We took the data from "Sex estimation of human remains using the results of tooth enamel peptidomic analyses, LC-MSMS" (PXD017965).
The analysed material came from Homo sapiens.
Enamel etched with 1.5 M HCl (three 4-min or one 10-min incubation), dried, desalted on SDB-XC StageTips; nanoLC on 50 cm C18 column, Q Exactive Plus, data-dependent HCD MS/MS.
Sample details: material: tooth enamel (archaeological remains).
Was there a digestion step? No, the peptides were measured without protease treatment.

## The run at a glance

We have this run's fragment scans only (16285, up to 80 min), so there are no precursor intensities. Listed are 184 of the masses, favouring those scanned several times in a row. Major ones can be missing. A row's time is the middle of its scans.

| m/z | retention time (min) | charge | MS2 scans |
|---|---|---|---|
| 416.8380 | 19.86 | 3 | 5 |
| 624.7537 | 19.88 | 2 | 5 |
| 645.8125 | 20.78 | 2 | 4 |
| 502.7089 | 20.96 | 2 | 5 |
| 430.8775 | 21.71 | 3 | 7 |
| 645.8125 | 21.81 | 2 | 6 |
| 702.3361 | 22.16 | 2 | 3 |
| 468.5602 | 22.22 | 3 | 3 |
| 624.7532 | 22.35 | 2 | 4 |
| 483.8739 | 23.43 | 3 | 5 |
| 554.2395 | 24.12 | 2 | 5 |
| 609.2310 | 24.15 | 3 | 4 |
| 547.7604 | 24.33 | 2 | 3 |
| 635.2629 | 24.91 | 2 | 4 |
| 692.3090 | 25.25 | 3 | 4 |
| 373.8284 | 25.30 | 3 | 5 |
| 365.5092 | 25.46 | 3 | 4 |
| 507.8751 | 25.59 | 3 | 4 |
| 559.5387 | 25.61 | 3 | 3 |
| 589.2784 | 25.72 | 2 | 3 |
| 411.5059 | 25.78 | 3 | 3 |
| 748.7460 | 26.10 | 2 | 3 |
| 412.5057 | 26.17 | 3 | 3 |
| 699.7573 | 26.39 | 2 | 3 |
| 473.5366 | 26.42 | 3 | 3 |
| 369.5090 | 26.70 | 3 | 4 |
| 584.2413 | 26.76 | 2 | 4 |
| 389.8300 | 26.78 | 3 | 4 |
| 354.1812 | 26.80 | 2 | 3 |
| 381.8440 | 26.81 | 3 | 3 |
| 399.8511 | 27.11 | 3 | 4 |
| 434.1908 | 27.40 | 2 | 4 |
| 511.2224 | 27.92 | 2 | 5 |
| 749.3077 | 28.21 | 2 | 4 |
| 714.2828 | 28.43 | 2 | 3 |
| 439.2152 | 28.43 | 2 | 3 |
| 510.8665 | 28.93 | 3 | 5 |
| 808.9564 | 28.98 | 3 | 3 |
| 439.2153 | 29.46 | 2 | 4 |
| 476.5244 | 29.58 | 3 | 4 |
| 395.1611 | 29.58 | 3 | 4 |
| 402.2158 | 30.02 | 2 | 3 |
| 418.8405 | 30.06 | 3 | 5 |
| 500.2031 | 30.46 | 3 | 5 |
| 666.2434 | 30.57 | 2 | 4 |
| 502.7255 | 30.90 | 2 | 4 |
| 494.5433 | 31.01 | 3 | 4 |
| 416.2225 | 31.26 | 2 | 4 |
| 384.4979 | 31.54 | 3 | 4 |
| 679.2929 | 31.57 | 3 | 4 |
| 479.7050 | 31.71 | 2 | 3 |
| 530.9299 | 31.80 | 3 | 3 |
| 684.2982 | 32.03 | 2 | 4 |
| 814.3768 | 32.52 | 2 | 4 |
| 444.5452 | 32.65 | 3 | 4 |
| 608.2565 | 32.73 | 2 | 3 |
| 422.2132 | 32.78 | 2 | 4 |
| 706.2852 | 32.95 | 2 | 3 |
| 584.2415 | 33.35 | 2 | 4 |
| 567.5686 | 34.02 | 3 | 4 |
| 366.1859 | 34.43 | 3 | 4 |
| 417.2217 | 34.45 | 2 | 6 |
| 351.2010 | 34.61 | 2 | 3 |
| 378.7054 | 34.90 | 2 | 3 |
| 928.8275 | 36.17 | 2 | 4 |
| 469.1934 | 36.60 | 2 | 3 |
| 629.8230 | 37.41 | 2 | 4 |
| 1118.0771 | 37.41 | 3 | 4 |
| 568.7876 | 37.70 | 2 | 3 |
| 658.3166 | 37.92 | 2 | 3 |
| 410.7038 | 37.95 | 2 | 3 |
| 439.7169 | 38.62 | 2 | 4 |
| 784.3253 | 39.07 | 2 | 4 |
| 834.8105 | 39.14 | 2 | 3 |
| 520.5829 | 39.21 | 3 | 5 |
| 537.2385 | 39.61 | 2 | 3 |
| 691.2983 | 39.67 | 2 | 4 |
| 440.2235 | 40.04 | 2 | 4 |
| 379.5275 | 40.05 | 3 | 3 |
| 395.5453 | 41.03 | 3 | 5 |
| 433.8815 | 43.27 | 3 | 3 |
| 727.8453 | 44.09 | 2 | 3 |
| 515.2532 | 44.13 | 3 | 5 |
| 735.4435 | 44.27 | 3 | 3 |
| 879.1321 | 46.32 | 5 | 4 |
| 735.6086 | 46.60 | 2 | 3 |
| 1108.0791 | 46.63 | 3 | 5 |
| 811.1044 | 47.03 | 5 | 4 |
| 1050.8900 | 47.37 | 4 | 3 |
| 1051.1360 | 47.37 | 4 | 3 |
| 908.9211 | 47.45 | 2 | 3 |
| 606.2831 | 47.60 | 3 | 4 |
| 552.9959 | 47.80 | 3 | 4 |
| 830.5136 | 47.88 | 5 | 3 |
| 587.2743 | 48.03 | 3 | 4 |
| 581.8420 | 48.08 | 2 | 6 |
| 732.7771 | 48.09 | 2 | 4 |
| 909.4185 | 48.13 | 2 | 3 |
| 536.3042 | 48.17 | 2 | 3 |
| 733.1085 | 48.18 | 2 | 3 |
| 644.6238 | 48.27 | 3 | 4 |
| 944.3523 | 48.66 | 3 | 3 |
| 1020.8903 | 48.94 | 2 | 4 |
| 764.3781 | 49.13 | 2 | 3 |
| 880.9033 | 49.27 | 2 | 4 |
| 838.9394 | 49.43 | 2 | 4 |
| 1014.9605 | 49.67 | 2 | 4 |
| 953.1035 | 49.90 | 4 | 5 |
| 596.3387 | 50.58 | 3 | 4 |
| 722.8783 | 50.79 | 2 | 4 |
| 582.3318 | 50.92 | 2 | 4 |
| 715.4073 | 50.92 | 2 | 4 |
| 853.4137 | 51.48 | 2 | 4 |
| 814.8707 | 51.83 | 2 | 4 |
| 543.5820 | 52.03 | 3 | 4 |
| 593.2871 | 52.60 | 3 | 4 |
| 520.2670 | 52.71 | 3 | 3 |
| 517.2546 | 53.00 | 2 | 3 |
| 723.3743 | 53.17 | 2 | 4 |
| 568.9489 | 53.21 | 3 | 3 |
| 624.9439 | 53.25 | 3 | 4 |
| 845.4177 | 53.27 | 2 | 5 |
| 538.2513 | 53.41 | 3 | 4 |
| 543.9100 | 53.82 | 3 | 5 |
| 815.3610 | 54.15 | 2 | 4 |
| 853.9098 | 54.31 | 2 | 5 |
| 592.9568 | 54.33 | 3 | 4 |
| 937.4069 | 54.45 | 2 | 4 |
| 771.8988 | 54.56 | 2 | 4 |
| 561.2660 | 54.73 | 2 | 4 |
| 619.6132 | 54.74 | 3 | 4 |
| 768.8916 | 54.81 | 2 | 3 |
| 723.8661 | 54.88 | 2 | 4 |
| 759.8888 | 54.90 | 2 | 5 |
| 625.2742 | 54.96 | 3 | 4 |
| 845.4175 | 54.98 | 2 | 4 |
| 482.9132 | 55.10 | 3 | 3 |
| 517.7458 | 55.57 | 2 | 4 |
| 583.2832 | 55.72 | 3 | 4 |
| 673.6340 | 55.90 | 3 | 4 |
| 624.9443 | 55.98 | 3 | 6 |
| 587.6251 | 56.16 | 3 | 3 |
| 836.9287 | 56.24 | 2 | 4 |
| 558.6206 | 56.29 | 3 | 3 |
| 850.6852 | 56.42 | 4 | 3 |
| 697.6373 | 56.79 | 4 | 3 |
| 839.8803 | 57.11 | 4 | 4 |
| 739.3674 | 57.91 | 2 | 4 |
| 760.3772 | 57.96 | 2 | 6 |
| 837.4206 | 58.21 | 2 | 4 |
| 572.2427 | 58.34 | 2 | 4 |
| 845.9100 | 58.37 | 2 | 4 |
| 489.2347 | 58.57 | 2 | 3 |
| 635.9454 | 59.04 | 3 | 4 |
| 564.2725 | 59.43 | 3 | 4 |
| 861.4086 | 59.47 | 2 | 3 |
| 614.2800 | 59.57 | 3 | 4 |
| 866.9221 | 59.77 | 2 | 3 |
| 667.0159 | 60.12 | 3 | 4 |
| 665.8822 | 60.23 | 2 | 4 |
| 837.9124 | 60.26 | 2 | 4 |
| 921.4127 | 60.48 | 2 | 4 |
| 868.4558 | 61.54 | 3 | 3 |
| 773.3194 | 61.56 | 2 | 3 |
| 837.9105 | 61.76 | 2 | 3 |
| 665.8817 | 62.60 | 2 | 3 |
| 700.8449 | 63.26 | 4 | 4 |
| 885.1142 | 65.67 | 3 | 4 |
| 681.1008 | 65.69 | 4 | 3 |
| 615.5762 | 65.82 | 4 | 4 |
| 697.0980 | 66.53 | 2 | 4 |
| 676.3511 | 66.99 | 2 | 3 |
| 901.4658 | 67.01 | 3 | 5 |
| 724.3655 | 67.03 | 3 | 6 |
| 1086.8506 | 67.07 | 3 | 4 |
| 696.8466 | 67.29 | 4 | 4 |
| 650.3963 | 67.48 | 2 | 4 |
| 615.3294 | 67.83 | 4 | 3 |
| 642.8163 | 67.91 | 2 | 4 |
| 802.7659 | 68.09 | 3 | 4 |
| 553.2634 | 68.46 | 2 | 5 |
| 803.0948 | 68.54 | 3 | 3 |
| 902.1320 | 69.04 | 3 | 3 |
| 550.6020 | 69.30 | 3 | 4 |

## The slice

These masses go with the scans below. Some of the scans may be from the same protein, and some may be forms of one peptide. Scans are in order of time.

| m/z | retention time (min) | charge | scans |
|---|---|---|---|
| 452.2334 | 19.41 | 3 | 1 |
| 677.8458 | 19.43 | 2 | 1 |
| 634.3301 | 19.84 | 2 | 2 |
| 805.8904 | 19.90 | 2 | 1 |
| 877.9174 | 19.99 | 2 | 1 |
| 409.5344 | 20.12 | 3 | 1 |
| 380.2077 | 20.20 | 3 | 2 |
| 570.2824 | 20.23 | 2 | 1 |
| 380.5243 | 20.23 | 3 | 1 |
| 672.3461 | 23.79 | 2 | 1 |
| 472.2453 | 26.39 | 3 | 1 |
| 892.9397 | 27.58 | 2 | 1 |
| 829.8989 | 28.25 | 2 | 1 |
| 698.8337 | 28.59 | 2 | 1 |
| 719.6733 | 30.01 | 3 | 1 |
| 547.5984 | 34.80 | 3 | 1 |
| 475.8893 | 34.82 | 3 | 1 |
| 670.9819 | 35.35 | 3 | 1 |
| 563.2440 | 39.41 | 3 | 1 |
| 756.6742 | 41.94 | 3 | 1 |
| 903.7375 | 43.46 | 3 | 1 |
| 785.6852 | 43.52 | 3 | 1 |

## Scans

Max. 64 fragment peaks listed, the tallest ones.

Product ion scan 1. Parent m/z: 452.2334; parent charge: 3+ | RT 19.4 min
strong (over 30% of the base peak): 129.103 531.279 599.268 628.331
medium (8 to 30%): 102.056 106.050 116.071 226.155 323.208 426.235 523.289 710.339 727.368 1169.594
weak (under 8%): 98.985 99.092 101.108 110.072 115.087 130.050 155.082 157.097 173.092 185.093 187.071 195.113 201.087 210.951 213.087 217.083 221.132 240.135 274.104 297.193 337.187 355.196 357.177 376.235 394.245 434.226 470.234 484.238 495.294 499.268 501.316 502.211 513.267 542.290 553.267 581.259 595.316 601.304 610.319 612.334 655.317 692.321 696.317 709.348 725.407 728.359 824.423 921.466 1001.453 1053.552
Suggested sequence: KPKEEDPPKAES
Estimated confidence: near certain
Peak assignments:
* 101.108 = a1
* 102.056 = Imm-E
* 106.050 = y1
* 173.092 = internal-AE-CO
* 185.093 = internal-DP-CO
* 195.113 = internal-PP
* 201.087 = internal-AE
* 213.087 = internal-DP
* 217.083 = y2-H2O
* 226.155 = b2
* 297.193 = internal-PKA
* 323.208 = internal-PPK
* 337.187 = internal-PKE-H2O
* 355.196 = internal-PKE
* 394.245 = internal-PPKA
* 426.235 = internal-PKAE
* 434.226 = y4
* 484.238 = internal-PKEE
* 513.267 = y5-H2O
* 523.289 = internal-PPKAE
* 531.279 = y5
* 595.316 = b5-NH3
* 599.268 = internal-PKEED
* 610.319 = y6-H2O
* 612.334 = b5
* 628.331 = y6
* 709.348 = b6-H2O
* 710.339 = b6-NH3
* 727.368 = b6
* 824.423 = b7
* 921.466 = b8
* 1001.453 = y9

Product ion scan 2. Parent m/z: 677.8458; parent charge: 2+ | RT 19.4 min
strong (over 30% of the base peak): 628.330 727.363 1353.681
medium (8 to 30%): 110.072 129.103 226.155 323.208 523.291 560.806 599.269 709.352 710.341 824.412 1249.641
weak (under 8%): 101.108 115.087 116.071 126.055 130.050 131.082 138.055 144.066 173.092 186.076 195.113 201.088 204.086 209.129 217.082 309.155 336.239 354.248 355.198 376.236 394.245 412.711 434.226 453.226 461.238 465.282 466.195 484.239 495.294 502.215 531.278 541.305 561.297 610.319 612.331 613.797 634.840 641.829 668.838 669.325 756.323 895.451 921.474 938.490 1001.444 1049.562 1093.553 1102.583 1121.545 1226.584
The same neutral mass as scan 1, in a different charge state and at about the same time. Recurring here: scan 1's b5, b6, b7, b8, y4, y5, y6 and y9.
Suggested sequence: KPKEEDPPKAES
Estimated confidence: near certain
Peak assignments:
* 101.108 = a1
* 173.092 = internal-AE-CO
* 195.113 = internal-PP
* 201.088 = internal-AE
* 209.129 = b2-NH3
* 217.082 = y2-H2O
* 226.155 = b2
* 323.208 = internal-PPK
* 336.239 = b3-H2O
* 354.248 = b3
* 355.198 = internal-PKE
* 394.245 = internal-PPKA
* 412.711 = b7++
* 434.226 = y4
* 461.238 = b8++
* 465.282 = b4-H2O
* 484.239 = internal-PKEE
* 502.215 = internal-KEED
* 523.291 = internal-PPKAE
* 531.278 = y5
* 560.806 = b10++
* 599.269 = internal-PKEED
* 610.319 = y6-H2O
* 612.331 = b5
* 613.797 = y11++
* 628.330 = y6
* 668.838 = p-H2O++
* 669.325 = p-NH3++
* 709.352 = b6-H2O
* 710.341 = b6-NH3
* 727.363 = b6
* 824.412 = b7
* 921.474 = b8
* 1001.444 = y9
* 1049.562 = b9
* 1102.583 = b10-H2O
* 1226.584 = y11
* 1249.641 = b11

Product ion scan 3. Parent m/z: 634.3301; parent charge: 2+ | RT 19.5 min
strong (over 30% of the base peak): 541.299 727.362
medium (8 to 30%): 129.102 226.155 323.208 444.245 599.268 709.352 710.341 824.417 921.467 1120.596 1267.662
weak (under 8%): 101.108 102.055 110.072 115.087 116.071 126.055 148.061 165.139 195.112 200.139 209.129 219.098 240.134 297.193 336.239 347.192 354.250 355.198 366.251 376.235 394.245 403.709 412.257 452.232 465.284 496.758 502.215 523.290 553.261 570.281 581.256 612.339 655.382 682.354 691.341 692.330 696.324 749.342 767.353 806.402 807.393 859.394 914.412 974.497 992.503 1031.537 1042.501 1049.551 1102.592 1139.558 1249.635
Compared with scan 2, this peptide measures about 87.03 Da lighter. Recurring here: scan 2's b2, b3, b5, b6, b7 and b8. Shifted by that mass: scan 2's y4 to 347.192 (y3 here), y5 to 444.245 (y4 here), y6 to 541.299 (y5 here), y9 to 914.412 (y8 here), y11 to 1139.558 (y10 here).
Suggested sequence: KPKEEDPPKAE
Estimated confidence: near certain
Peak assignments:
* 101.108 = a1
* 102.055 = Imm-E
* 148.061 = y1
* 195.112 = internal-PP
* 200.139 = internal-KA
* 209.129 = b2-NH3
* 219.098 = y2
* 226.155 = b2
* 297.193 = internal-PKA
* 323.208 = internal-PPK
* 336.239 = b3-H2O
* 347.192 = y3
* 354.250 = b3
* 355.198 = internal-PKE
* 394.245 = internal-PPKA
* 403.709 = b7-H2O++
* 444.245 = y4
* 452.232 = b8-H2O++
* 465.284 = b4-H2O
* 502.215 = internal-KEED
* 523.290 = y5-H2O
* 541.299 = y5
* 570.281 = y10++
* 599.268 = internal-PKEED
* 612.339 = b5
* 696.324 = internal-PKEEDP
* 709.352 = b6-H2O
* 710.341 = b6-NH3
* 727.362 = b6
* 767.353 = y7-H2O
* 806.402 = b7-H2O
* 807.393 = b7-NH3
* 824.417 = b7
* 914.412 = y8
* 921.467 = b8
* 1042.501 = y9
* 1102.592 = b10-H2O
* 1120.596 = b10
* 1139.558 = y10

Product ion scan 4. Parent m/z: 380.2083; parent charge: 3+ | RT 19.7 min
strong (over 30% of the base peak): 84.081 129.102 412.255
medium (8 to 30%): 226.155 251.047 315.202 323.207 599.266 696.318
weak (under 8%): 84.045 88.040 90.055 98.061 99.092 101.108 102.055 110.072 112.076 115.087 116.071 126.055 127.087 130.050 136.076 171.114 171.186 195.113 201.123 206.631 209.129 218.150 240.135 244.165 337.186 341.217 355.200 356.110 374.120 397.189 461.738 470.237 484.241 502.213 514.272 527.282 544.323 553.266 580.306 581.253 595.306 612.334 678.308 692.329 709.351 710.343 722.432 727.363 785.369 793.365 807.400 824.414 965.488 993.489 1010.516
Against scan 3, the neutral mass is about 129.04 Da lighter. Shared peaks include scan 3's b2, b5, b6 and b7. Moved by the same mass: that scan's y2 to 90.055 (y1 here), y3 to 218.150 (y2 here), y4 to 315.202 (y3 here), y5 to 412.255 (y4 here), y8 to 785.369 (y7 here).
Suggested sequence: KPKEEDPPKA
Estimated confidence: near certain
Peak assignments:
* 84.045 = Imm-E-H2O
* 84.081 = Imm-K-NH3
* 88.040 = Imm-D
* 90.055 = y1
* 101.108 = a1
* 102.055 = Imm-E
* 201.123 = y2-NH3
* 206.631 = y4++
* 209.129 = b2-NH3
* 218.150 = y2
* 226.155 = b2
* 315.202 = y3
* 323.207 = internal-PPK
* 337.186 = internal-PKE-H2O
* 355.200 = internal-PKE
* 356.110 = internal-EED-H2O
* 374.120 = internal-EED
* 412.255 = y4
* 484.241 = internal-PKEE
* 502.213 = internal-KEED
* 527.282 = y5
* 595.306 = b5-NH3
* 599.266 = internal-PKEED
* 612.334 = b5
* 696.318 = internal-PKEEDP
* 709.351 = b6-H2O
* 727.363 = b6
* 785.369 = y7
* 824.414 = b7
* 993.489 = y9-NH3
* 1010.516 = y9

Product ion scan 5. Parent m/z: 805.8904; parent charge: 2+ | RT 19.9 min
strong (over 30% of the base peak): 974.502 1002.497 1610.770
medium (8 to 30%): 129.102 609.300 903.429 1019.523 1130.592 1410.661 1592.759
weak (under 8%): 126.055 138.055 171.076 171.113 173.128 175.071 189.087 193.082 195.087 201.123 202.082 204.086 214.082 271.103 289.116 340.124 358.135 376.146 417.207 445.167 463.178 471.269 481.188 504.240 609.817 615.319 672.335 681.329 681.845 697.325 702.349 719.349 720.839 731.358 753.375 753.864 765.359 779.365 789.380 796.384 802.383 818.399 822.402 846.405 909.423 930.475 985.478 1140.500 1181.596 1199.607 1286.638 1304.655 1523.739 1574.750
Suggested sequence: SIGGRGSSSGGVKSSGGSS
Estimated confidence: near certain
Peak assignments:
* 173.128 = a2
* 175.071 = y2-H2O
* 193.082 = y2
* 201.123 = b2
* 202.082 = internal-SGG
* 289.116 = y4-H2O
* 376.146 = y5-H2O
* 463.178 = y6-H2O
* 471.269 = b5
* 481.188 = y6
* 615.319 = b7
* 672.335 = b16-H2O++
* 681.329 = b16++
* 697.325 = y17-NH3++
* 702.349 = b8
* 753.375 = b18++
* 753.864 = y18-NH3++
* 765.359 = y9
* 789.380 = b9
* 822.402 = y10
* 846.405 = b10
* 903.429 = b11
* 909.423 = y11
* 974.502 = a12
* 985.478 = b12-NH3
* 1002.497 = b12
* 1130.592 = b13
* 1140.500 = y14
* 1199.607 = b14-H2O
* 1286.638 = b15-H2O
* 1304.655 = b15
* 1410.661 = y17
* 1523.739 = y18
* 1610.770 = p

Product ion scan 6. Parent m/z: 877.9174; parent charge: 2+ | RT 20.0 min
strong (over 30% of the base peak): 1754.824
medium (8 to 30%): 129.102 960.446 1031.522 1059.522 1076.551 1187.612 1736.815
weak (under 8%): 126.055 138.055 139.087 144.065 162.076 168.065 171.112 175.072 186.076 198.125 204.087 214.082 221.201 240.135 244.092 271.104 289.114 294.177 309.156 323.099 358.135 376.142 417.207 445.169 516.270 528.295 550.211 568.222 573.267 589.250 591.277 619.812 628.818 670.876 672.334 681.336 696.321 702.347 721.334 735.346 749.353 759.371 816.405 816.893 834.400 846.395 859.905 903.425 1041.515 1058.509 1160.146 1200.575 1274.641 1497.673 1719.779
Compared with scan 5, this peptide measures about 144.05 Da heavier. Moved by the same mass: that scan's b7 to 759.371 (b9 here), b8 to 846.395 (b10 here), b13 to 1274.641 (b15 here).
Suggested sequence: GSIGGRGSSSGGVKSSGGSSS
Estimated confidence: near certain
Peak assignments:
* 175.072 = y2-H2O
* 240.135 = b3-H2O
* 289.114 = internal-SSGG
* 376.142 = y5-H2O
* 528.295 = b6
* 550.211 = y7-H2O
* 568.222 = y7
* 628.818 = b15-H2O++
* 672.334 = b8
* 681.336 = b16++
* 696.321 = y8
* 749.353 = y18++
* 759.371 = b9
* 816.405 = b20-H2O++
* 816.893 = b20-NH3++
* 834.400 = y10-H2O
* 846.395 = b10
* 903.425 = b11
* 960.446 = b12
* 1031.522 = a13
* 1041.515 = b13-H2O
* 1059.522 = b13
* 1187.612 = b14
* 1274.641 = b15
* 1497.673 = y18
* 1754.824 = p

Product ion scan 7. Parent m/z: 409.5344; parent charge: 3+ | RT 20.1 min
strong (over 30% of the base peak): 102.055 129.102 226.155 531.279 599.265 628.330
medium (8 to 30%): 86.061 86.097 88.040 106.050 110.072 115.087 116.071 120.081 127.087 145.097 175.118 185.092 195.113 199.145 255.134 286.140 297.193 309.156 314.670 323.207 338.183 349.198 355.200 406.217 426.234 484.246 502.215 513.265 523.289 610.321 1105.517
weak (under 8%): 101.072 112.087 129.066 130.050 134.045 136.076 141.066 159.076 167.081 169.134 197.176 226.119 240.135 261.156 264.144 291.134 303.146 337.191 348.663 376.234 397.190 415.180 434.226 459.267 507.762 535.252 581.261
Relative to scan 2, this peptide measures about 128.10 Da lighter. The peaks in common include scan 2's y4, y5 and y6. Shifted by that mass, divided by the ion's charge: scan 2's b3 to 226.155 (b2 here), b5 to 484.246 (b4 here), b6 to 599.265 (b5 here), b7++ to 348.663 (b6++ here), b8++ to 397.190 (b7++ here).
Suggested sequence: PKEEDPPKAES
Estimated confidence: near certain
Peak assignments:
* 88.040 = y1-H2O
* 102.055 = Imm-E
* 106.050 = y1
* 226.155 = b2
* 291.134 = b5-H2O++
* 297.193 = internal-PKA
* 314.670 = y6++
* 323.207 = internal-PPK
* 337.191 = b3-H2O
* 348.663 = b6++
* 355.200 = b3
* 397.190 = b7++
* 426.234 = internal-PKAE
* 434.226 = y4
* 484.246 = b4
* 502.215 = internal-KEED
* 513.265 = y5-H2O
* 523.289 = internal-PPKAE
* 531.279 = y5
* 581.261 = b5-H2O
* 599.265 = b5
* 610.321 = y6-H2O
* 628.330 = y6

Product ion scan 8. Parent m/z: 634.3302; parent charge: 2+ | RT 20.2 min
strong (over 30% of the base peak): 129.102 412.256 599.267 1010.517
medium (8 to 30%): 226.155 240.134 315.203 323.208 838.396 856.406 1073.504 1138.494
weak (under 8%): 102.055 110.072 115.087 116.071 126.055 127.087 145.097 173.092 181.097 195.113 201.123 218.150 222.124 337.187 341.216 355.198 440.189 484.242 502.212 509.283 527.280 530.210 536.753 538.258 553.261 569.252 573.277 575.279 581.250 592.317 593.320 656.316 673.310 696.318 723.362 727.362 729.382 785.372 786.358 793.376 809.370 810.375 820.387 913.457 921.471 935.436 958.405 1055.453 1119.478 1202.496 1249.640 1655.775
Compared with scan 4, the neutral mass is about 129.04 Da heavier. Shared peaks include that scan's y2, y3, y4, y5, y7 and y9. Moved by the same mass: that scan's b2 to 355.198 (b3 here), b6 to 856.406 (b7 here).
Suggested sequence: EKPKEEDPPKA
Estimated confidence: near certain
Peak assignments:
* 102.055 = a1
* 195.113 = internal-PP
* 201.123 = y2-NH3
* 218.150 = y2
* 226.155 = internal-KP
* 240.134 = b2-H2O
* 315.203 = y3
* 323.208 = internal-PPK
* 337.187 = b3-H2O
* 355.198 = b3
* 412.256 = y4
* 484.242 = internal-PKEE
* 502.212 = internal-KEED
* 527.280 = y5
* 599.267 = internal-PKEED
* 696.318 = internal-PKEEDP
* 723.362 = b6-H2O
* 785.372 = y7
* 838.396 = b7-H2O
* 856.406 = b7
* 913.457 = y8
* 1010.517 = y9

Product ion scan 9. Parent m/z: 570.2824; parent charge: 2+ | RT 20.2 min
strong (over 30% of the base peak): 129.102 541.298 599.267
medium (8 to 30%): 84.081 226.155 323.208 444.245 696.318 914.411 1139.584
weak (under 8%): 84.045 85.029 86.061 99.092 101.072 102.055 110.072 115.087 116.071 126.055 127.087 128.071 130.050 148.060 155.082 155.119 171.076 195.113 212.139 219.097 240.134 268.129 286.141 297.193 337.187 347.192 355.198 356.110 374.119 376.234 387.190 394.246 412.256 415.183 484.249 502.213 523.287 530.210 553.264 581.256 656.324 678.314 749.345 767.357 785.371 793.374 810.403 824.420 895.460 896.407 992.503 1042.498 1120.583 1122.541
Against scan 7, this peptide measures about 87.03 Da lighter. Recurring here: scan 7's b2, b3 and b5. Shifted by that mass: that scan's y4 to 347.192 (y3 here), y5 to 444.245 (y4 here), y6 to 541.298 (y5 here).
Suggested sequence: PKEEDPPKAE
Estimated confidence: near certain
Peak assignments:
* 84.045 = Imm-E-H2O
* 84.081 = Imm-K-NH3
* 102.055 = Imm-E
* 130.050 = y1-H2O
* 148.060 = y1
* 195.113 = internal-PP
* 219.097 = y2
* 226.155 = b2
* 297.193 = internal-PKA
* 323.208 = internal-PPK
* 337.187 = b3-H2O
* 347.192 = y3
* 355.198 = b3
* 356.110 = internal-EED-H2O
* 374.119 = internal-EED
* 387.190 = internal-KEE
* 394.246 = internal-PPKA
* 444.245 = y4
* 502.213 = internal-KEED
* 523.287 = y5-H2O
* 541.298 = y5
* 581.256 = b5-H2O
* 599.267 = b5
* 656.324 = y6
* 678.314 = b6-H2O
* 696.318 = b6
* 767.357 = y7-H2O
* 785.371 = y7
* 793.374 = b7
* 896.407 = y8-H2O
* 914.411 = y8
* 992.503 = b9
* 1042.498 = y9

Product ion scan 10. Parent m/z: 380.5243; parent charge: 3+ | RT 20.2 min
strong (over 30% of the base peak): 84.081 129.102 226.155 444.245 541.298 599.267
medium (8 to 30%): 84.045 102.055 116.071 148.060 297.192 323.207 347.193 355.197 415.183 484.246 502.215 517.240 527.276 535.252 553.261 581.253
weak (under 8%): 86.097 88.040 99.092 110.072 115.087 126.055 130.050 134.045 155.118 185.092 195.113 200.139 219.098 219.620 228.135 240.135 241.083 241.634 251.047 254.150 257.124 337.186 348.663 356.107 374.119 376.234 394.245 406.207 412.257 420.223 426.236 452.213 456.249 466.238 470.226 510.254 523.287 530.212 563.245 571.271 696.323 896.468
The same neutral mass as scan 9, in a different charge state and at about the same time. The peaks in common include that scan's b3, b5, b6, y1, y2, y3, y4 and y5.
Suggested sequence: PKEEDPPKAE
Estimated confidence: near certain
Peak assignments:
* 84.045 = Imm-E-H2O
* 84.081 = Imm-K-NH3
* 88.040 = Imm-D
* 102.055 = Imm-E
* 130.050 = y1-H2O
* 148.060 = y1
* 195.113 = internal-PP
* 200.139 = internal-KA
* 219.098 = y2
* 226.155 = b2
* 297.192 = internal-PKA
* 323.207 = internal-PPK
* 337.186 = b3-H2O
* 347.193 = y3
* 348.663 = b6++
* 355.197 = b3
* 356.107 = internal-EED-H2O
* 374.119 = internal-EED
* 394.245 = internal-PPKA
* 426.236 = y4-H2O
* 444.245 = y4
* 502.215 = internal-KEED
* 523.287 = y5-H2O
* 541.298 = y5
* 571.271 = a5
* 581.253 = b5-H2O
* 599.267 = b5
* 696.323 = b6

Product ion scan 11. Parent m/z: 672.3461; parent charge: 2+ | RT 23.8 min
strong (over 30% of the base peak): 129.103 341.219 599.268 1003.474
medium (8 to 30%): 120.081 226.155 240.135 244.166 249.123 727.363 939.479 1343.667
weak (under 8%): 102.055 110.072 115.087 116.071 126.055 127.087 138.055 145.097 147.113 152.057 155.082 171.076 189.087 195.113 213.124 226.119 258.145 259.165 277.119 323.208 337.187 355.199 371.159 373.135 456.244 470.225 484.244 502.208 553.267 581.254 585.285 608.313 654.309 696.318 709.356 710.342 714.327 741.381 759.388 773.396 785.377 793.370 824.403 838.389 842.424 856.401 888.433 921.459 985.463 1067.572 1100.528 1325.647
Suggested sequence: FEKPKEEDPPK
Estimated confidence: near certain
Peak assignments:
* 102.055 = Imm-E
* 120.081 = Imm-F
* 129.103 = y1-H2O
* 147.113 = y1
* 195.113 = internal-PP
* 226.155 = y2-H2O
* 240.135 = internal-EK-H2O
* 244.166 = y2
* 249.123 = a2
* 258.145 = internal-EK
* 277.119 = b2
* 323.208 = y3-H2O
* 337.187 = internal-EKP-H2O
* 341.219 = y3
* 355.199 = internal-EKP
* 456.244 = y4
* 484.244 = internal-PKEE
* 585.285 = y5
* 599.268 = internal-PKEED
* 696.318 = y6-H2O
* 714.327 = y6
* 842.424 = y7
* 921.459 = y8-H2O
* 939.479 = y8
* 985.463 = b8-H2O
* 1003.474 = b8
* 1067.572 = y9
* 1100.528 = b9

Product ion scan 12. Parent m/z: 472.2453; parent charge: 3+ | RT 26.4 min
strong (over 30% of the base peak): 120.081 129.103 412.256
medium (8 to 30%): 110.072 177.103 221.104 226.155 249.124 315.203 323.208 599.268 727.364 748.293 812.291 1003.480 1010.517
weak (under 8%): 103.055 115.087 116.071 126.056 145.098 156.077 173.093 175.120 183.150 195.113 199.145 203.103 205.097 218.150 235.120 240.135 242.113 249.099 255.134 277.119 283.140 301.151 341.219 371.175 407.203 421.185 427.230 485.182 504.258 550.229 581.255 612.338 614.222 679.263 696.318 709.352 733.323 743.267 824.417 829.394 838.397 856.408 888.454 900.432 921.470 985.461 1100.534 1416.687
Against scan 11, this peptide measures about 71.04 Da heavier. The peaks in common include that scan's b2, b8 and b9. Shifted by that mass: that scan's y1 to 218.150 (y2 here), y2 to 315.203 (y3 here), y3 to 412.256 (y4 here), y8 to 1010.517 (y9 here).
Suggested sequence: FEKPKEEDPPKA
Estimated confidence: near certain
Peak assignments:
* 120.081 = Imm-F
* 218.150 = y2
* 249.124 = a2
* 277.119 = b2
* 315.203 = y3
* 323.208 = internal-PPK
* 412.256 = y4
* 599.268 = internal-PKEED
* 696.318 = internal-PKEEDP
* 888.454 = b7
* 985.461 = b8-H2O
* 1003.480 = b8
* 1010.517 = y9
* 1100.534 = b9

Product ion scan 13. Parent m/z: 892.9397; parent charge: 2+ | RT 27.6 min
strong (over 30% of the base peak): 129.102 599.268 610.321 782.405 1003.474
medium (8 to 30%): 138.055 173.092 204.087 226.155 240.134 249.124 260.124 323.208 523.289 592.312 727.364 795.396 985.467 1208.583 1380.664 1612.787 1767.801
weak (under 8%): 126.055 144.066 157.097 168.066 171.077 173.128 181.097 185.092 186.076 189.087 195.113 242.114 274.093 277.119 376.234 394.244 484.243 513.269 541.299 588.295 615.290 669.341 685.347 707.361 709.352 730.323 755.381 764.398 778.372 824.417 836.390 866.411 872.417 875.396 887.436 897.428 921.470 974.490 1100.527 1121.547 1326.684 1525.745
Against scan 12, the neutral mass is about 370.15 Da heavier. The peaks in common include that scan's b2, b8 and b9. Shifted by that mass: scan 12's y2 to 588.295 (y6 here), y3 to 685.347 (y7 here), y4 to 782.405 (y8 here), y9 to 1380.664 (y13 here).
Suggested sequence: FEKPKEEDPPKAESPG
Estimated confidence: near certain
Peak assignments:
* 157.097 = internal-SP-CO
* 173.092 = y2
* 185.092 = internal-SP
* 195.113 = internal-PP
* 226.155 = internal-KP
* 242.114 = y3-H2O
* 249.124 = a2
* 260.124 = y3
* 277.119 = b2
* 323.208 = internal-PPK
* 394.244 = internal-PPKA
* 484.243 = internal-PKEE
* 513.269 = internal-PKAES
* 523.289 = internal-PPKAE
* 588.295 = y6
* 599.268 = internal-PKEED
* 610.321 = internal-PPKAES
* 685.347 = y7
* 764.398 = y8-H2O
* 782.405 = y8
* 897.428 = y9
* 985.467 = b8-H2O
* 1003.474 = b8
* 1100.527 = b9
* 1380.664 = y13
* 1525.745 = b13
* 1612.787 = b14

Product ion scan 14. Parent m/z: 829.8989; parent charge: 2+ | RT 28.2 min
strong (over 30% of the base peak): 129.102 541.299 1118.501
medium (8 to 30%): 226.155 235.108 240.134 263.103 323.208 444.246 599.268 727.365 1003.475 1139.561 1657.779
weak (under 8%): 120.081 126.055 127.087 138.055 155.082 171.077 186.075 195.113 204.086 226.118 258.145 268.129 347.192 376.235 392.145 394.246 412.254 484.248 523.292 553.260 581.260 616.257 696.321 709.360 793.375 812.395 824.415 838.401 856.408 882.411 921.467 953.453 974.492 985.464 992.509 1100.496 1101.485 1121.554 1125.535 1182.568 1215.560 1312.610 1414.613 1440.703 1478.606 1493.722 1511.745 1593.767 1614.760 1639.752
Compared with scan 3, this peptide measures about 391.14 Da heavier. The peaks in common include scan 3's y3, y4, y5 and y10. Moved by the same mass: that scan's b5 to 1003.475 (b8 here), b6 to 1118.501 (b9 here), b7 to 1215.560 (b10 here), b8 to 1312.610 (b11 here), b10 to 1511.745 (b13 here).
Suggested sequence: DFEKPKEEDPPKAE
Estimated confidence: near certain
Peak assignments:
* 120.081 = Imm-F
* 195.113 = internal-PP
* 226.155 = internal-KP
* 235.108 = a2
* 240.134 = internal-EK-H2O
* 258.145 = internal-EK
* 263.103 = b2
* 323.208 = internal-PPK
* 347.192 = y3
* 392.145 = b3
* 394.246 = internal-PPKA
* 444.246 = y4
* 523.292 = y5-H2O
* 541.299 = y5
* 599.268 = internal-PKEED
* 696.321 = internal-PKEEDP
* 985.464 = b8-H2O
* 1003.475 = b8
* 1100.496 = b9-H2O
* 1101.485 = b9-NH3
* 1118.501 = b9
* 1121.554 = y10-H2O
* 1139.561 = y10
* 1215.560 = b10
* 1312.610 = b11
* 1440.703 = b12
* 1493.722 = b13-H2O
* 1511.745 = b13

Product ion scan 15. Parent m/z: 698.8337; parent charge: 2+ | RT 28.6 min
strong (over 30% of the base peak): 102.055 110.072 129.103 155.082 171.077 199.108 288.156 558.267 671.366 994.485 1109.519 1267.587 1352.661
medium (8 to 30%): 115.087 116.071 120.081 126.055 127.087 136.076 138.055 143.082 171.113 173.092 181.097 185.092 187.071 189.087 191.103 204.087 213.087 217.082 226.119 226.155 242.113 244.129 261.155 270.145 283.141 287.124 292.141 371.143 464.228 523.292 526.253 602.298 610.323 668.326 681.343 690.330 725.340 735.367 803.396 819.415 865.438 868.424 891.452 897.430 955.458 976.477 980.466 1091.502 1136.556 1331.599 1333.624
Suggested sequence: DPPKAESPGTEPTA
Estimated confidence: very likely
Peak assignments:
* 102.055 = Imm-E
* 173.092 = y2-H2O
* 185.092 = a2
* 191.103 = y2
* 213.087 = b2
* 242.113 = internal-SPG
* 270.145 = y3-H2O
* 288.156 = y3
* 610.323 = internal-PPKAES
* 725.340 = b7
* 980.466 = b10
* 1091.502 = b11-H2O
* 1109.519 = b11

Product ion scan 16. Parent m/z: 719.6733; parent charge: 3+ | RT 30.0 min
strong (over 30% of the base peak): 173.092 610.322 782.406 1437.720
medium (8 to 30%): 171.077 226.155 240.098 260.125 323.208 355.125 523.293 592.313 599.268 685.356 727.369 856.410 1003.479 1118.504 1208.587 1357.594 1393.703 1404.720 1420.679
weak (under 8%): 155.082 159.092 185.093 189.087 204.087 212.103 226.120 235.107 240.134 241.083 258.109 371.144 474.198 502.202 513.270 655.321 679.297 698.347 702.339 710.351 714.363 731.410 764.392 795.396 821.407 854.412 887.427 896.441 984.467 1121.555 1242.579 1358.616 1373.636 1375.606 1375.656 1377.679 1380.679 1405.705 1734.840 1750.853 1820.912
Compared with scan 13, the neutral mass is about 372.13 Da heavier. The peaks in common include scan 13's y2, y3, y7, y8 and y13. Shifted by that mass: scan 13's b8 to 1375.606 (b11 here).
Suggested sequence: EQDFEKPKEEDPPKAESPG
Estimated confidence: very likely
Peak assignments:
* 155.082 = y2-H2O
* 173.092 = y2
* 240.098 = b2-H2O
* 241.083 = b2-NH3
* 258.109 = b2
* 260.125 = y3
* 323.208 = internal-PPK
* 355.125 = b3-H2O
* 513.270 = internal-PKAES
* 523.293 = internal-PPKAE
* 599.268 = internal-PKEED
* 610.322 = internal-PPKAES
* 679.297 = b11-H2O++
* 685.356 = y7
* 764.392 = y8-H2O
* 782.406 = y8
* 1357.594 = b11-H2O
* 1375.606 = b11
* 1380.679 = y13

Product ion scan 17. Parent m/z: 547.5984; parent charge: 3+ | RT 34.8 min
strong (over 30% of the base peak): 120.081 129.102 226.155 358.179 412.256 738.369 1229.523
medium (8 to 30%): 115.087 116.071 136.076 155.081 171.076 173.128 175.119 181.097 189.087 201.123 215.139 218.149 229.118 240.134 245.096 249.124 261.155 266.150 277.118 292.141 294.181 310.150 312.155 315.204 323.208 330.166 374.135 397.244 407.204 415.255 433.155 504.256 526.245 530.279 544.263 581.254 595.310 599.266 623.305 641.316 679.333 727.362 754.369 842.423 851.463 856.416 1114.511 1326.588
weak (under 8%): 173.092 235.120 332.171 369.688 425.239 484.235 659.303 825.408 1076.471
Against scan 12, the neutral mass is about 226.06 Da heavier. Recurring here: scan 12's y2, y3 and y4. Shifted by that mass: that scan's b7 to 1114.511 (b9 here), b8 to 1229.523 (b10 here), b9 to 1326.588 (b11 here).
Suggested sequence: [Gln->pyro-Glu]-QDFEKPKEEDPPKA
Estimated confidence: very likely
Peak assignments:
* 120.081 = Imm-F
* 201.123 = y2-NH3
* 218.149 = y2
* 315.204 = y3
* 323.208 = internal-PPK
* 374.135 = b3
* 412.256 = y4
* 484.235 = b8-H2O++
* 599.266 = internal-PKEED
* 856.416 = b7
* 1114.511 = b9
* 1229.523 = b10
* 1326.588 = b11

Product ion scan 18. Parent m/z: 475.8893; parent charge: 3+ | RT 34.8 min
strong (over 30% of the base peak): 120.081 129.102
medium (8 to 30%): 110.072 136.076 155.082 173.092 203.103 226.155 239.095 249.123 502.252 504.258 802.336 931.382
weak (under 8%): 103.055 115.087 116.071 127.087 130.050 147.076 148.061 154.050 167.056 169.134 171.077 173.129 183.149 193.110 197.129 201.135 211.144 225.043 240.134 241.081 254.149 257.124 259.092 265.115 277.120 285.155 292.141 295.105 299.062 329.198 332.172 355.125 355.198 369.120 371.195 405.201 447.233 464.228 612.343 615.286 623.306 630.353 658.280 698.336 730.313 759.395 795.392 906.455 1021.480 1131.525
Suggested sequence: FEQDFEKPKEE
Estimated confidence: near certain
Peak assignments:
* 120.081 = Imm-F
* 130.050 = y1-H2O
* 148.061 = y1
* 203.103 = y3++
* 226.155 = internal-KP
* 249.123 = a2
* 259.092 = y2-H2O
* 277.120 = b2
* 355.198 = internal-EKP
* 371.195 = y6-H2O++
* 405.201 = y3
* 502.252 = y4
* 612.343 = y5-H2O
* 630.353 = y5
* 759.395 = y6
* 906.455 = y7
* 1021.480 = b8
* 1131.525 = y9-H2O

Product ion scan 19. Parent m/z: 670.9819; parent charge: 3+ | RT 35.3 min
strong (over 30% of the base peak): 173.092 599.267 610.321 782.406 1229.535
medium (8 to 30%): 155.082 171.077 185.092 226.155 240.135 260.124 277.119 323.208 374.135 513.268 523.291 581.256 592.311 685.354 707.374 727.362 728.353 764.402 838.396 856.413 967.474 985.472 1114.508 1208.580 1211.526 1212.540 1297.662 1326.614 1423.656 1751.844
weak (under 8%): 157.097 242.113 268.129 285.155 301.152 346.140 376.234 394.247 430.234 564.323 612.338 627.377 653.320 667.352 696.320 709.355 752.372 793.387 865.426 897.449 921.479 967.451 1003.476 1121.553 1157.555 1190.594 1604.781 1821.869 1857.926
Against scan 17, the neutral mass is about 370.15 Da heavier. The peaks in common include that scan's b3, b7, b9 and b10. Moved by the same mass: that scan's y3 to 685.354 (y7 here), y4 to 782.406 (y8 here).
Suggested sequence: [Gln->pyro-Glu]-QDFEKPKEEDPPKAESPG
Estimated confidence: near certain
Peak assignments:
* 155.082 = y2-H2O
* 157.097 = internal-SP-CO
* 173.092 = y2
* 185.092 = internal-SP
* 226.155 = internal-KP
* 242.113 = y3-H2O
* 260.124 = y3
* 277.119 = internal-FE
* 323.208 = internal-PPK
* 346.140 = a3
* 374.135 = b3
* 394.247 = internal-PPKA
* 513.268 = internal-PKAES
* 523.291 = internal-PPKAE
* 599.267 = internal-PKEED
* 610.321 = internal-PPKAES
* 685.354 = y7
* 696.320 = internal-PKEEDP
* 764.402 = y8-H2O
* 782.406 = y8
* 856.413 = b7
* 967.451 = b8-H2O
* 985.472 = b8
* 1114.508 = b9
* 1211.526 = b10-H2O
* 1229.535 = b10
* 1423.656 = b12

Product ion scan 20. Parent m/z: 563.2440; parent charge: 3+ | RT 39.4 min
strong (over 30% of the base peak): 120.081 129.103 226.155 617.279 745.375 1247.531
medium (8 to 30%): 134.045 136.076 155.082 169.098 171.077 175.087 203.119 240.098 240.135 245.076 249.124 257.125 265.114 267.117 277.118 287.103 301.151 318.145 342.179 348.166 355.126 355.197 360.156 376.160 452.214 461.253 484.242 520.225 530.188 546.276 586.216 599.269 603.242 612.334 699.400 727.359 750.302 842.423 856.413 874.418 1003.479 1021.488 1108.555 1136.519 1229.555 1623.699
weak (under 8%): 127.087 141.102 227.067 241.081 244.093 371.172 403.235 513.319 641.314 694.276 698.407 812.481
Suggested sequence: M[Oxidation]FEQDFEKPKEED
Estimated confidence: near certain
Peak assignments:
* 120.081 = Imm-F
* 134.045 = y1
* 245.076 = y2-H2O
* 267.117 = a2
* 355.197 = internal-EKP
* 360.156 = b3-CH4SO
* 484.242 = internal-PKEE
* 520.225 = y4
* 599.269 = y5-H2O
* 603.242 = b5-CH4SO
* 617.279 = y5
* 727.359 = y6-H2O
* 745.375 = y6
* 856.413 = y7-H2O
* 874.418 = y7
* 1003.479 = y8-H2O
* 1021.488 = y8
* 1136.519 = y9

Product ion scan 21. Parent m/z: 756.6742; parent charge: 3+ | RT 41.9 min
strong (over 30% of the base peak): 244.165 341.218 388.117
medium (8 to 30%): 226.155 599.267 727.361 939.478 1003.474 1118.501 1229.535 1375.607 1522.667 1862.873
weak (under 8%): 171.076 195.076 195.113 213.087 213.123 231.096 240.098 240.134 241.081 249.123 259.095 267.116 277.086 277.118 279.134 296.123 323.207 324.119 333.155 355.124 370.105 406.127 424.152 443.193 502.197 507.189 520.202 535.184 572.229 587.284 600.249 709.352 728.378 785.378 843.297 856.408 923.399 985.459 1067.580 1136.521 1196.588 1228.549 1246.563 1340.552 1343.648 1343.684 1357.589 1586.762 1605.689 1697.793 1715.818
Against scan 11, this peptide measures about 924.32 Da heavier. Recurring here: that scan's y2, y3, y8 and y9.
Suggested sequence: EEM[Oxidation]FEQDFEKPKEEDPPK
Estimated confidence: near certain
Peak assignments:
* 195.113 = internal-PP
* 213.087 = internal-DP
* 226.155 = y2-H2O
* 231.096 = a2
* 241.081 = b2-H2O
* 244.165 = y2
* 249.123 = internal-FE-CO
* 259.095 = b2
* 277.086 = internal-EM[Oxidation]
* 277.118 = internal-FE
* 323.207 = y3-H2O
* 341.218 = y3
* 388.117 = b3-H2O
* 406.127 = b3
* 424.152 = internal-EM[Oxidation]F
* 520.202 = internal-FEQD
* 535.184 = b4-H2O
* 599.267 = internal-PKEED
* 785.378 = y13-NH3++
* 939.478 = y8
* 1067.580 = y9
* 1343.684 = y11
* 1586.762 = y13
* 1697.793 = y14-H2O
* 1715.818 = y14
* 1862.873 = y15

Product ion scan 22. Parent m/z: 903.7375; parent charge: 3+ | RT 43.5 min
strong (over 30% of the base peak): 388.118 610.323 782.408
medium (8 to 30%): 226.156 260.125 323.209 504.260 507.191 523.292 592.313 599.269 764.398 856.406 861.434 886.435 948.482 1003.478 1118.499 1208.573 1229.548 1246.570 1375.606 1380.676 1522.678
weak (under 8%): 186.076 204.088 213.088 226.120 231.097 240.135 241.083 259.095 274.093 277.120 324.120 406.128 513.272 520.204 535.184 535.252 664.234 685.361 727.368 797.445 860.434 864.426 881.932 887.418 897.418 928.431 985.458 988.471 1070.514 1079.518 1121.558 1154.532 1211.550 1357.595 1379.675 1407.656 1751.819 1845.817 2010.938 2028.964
Against scan 21, this peptide measures about 441.19 Da heavier. The peaks in common include scan 21's b2 and b3. Shifted by that mass: that scan's y2 to 685.361 (y7 here), y3 to 782.408 (y8 here), y8 to 1380.676 (y13 here).
Suggested sequence: EEM[Oxidation]FEQDFEKPKEEDPPKAESPG
Estimated confidence: very likely
Peak assignments:
* 231.097 = a2
* 241.083 = b2-H2O
* 259.095 = b2
* 260.125 = y3
* 323.209 = internal-PPK
* 388.118 = b3-H2O
* 406.128 = b3
* 513.272 = internal-PKAES
* 520.204 = internal-FEQD
* 523.292 = internal-PPKAE
* 535.184 = b4-H2O
* 599.269 = internal-PKEED
* 610.323 = internal-PPKAES
* 664.234 = b5-H2O
* 685.361 = y7
* 764.398 = y8-H2O
* 782.408 = y8
* 897.418 = y9
* 1380.676 = y13
* 2010.938 = y18-NH3

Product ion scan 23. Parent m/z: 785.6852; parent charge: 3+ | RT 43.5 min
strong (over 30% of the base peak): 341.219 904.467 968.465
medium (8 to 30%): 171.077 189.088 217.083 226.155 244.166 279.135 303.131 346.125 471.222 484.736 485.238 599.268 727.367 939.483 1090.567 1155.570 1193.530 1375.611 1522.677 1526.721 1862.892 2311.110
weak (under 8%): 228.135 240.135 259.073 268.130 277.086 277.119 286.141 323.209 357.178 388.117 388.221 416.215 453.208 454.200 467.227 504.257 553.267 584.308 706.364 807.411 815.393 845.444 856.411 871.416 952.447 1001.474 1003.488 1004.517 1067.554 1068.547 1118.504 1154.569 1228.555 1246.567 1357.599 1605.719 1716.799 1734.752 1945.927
Against scan 21, the neutral mass is about 87.03 Da heavier. Shared peaks include that scan's y2, y3, y8 and y15. Shifted by that mass: that scan's b2 to 346.125 (b3 here).
Suggested sequence: SEEM[Oxidation]FEQDFEKPKEEDPPK
Estimated confidence: very likely
Peak assignments:
* 189.088 = a2
* 217.083 = b2
* 226.155 = y2-H2O
* 244.166 = y2
* 323.209 = y3-H2O
* 341.219 = y3
* 346.125 = b3
* 599.268 = internal-PKEED
* 939.483 = y8
* 1862.892 = y15
* 1945.927 = y16-CH4SO

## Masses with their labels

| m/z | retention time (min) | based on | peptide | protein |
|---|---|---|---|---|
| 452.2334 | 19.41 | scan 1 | KPKEEDPPKAES | ENAM |
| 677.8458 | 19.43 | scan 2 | KPKEEDPPKAES | ENAM |
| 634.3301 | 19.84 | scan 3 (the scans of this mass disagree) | KPKEEDPPKAE | ENAM |
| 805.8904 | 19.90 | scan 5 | SIGGRGSSSGGVKSSGGSS | KRT1 (or a close relative), a contaminant |
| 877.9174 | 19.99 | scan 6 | GSIGGRGSSSGGVKSSGGSSS | KRT1 (or a close relative), a contaminant |
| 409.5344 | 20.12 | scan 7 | PKEEDPPKAES | ENAM |
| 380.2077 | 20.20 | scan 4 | KPKEEDPPKA | ENAM |
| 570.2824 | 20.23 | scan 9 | PKEEDPPKAE | ENAM |
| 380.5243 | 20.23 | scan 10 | PKEEDPPKAE | ENAM |
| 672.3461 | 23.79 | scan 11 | FEKPKEEDPPK | ENAM |
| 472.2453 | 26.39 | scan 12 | FEKPKEEDPPKA | ENAM |
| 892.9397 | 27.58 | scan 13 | FEKPKEEDPPKAESPG | ENAM |
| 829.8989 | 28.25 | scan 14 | DFEKPKEEDPPKAE | ENAM |
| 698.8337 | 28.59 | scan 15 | DPPKAESPGTEPTA | ENAM |
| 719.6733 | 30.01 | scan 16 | EQDFEKPKEEDPPKAESPG | ENAM |
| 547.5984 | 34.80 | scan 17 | [Gln->pyro-Glu]-QDFEKPKEEDPPKA | ENAM |
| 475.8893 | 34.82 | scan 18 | FEQDFEKPKEE | ENAM |
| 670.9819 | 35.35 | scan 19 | [Gln->pyro-Glu]-QDFEKPKEEDPPKAESPG | ENAM |
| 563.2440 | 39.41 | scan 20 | M[Oxidation]FEQDFEKPKEED | ENAM |
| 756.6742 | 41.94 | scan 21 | EEM[Oxidation]FEQDFEKPKEEDPPK | ENAM |
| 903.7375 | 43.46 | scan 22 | EEM[Oxidation]FEQDFEKPKEEDPPKAESPG | ENAM |
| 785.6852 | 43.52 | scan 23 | SEEM[Oxidation]FEQDFEKPKEEDPPK | ENAM |

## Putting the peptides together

- Scans 1, 2, 3, 4, 7, 8, 9, 10, 11, 12, 13, 14, 15, 16, 17, 18, 19, 20, 21, 22 and 23: 19 peptides of Enamelin (ENAM, Q9NRM1). These scans cover residues 216-244 of its 1142 residues.
- Scans 5 and 6: 2 peptides of Keratin, type II cytoskeletal 1 (KRT1, P04264), a common contaminant. These scans cover residues 611-631 of its 644 residues.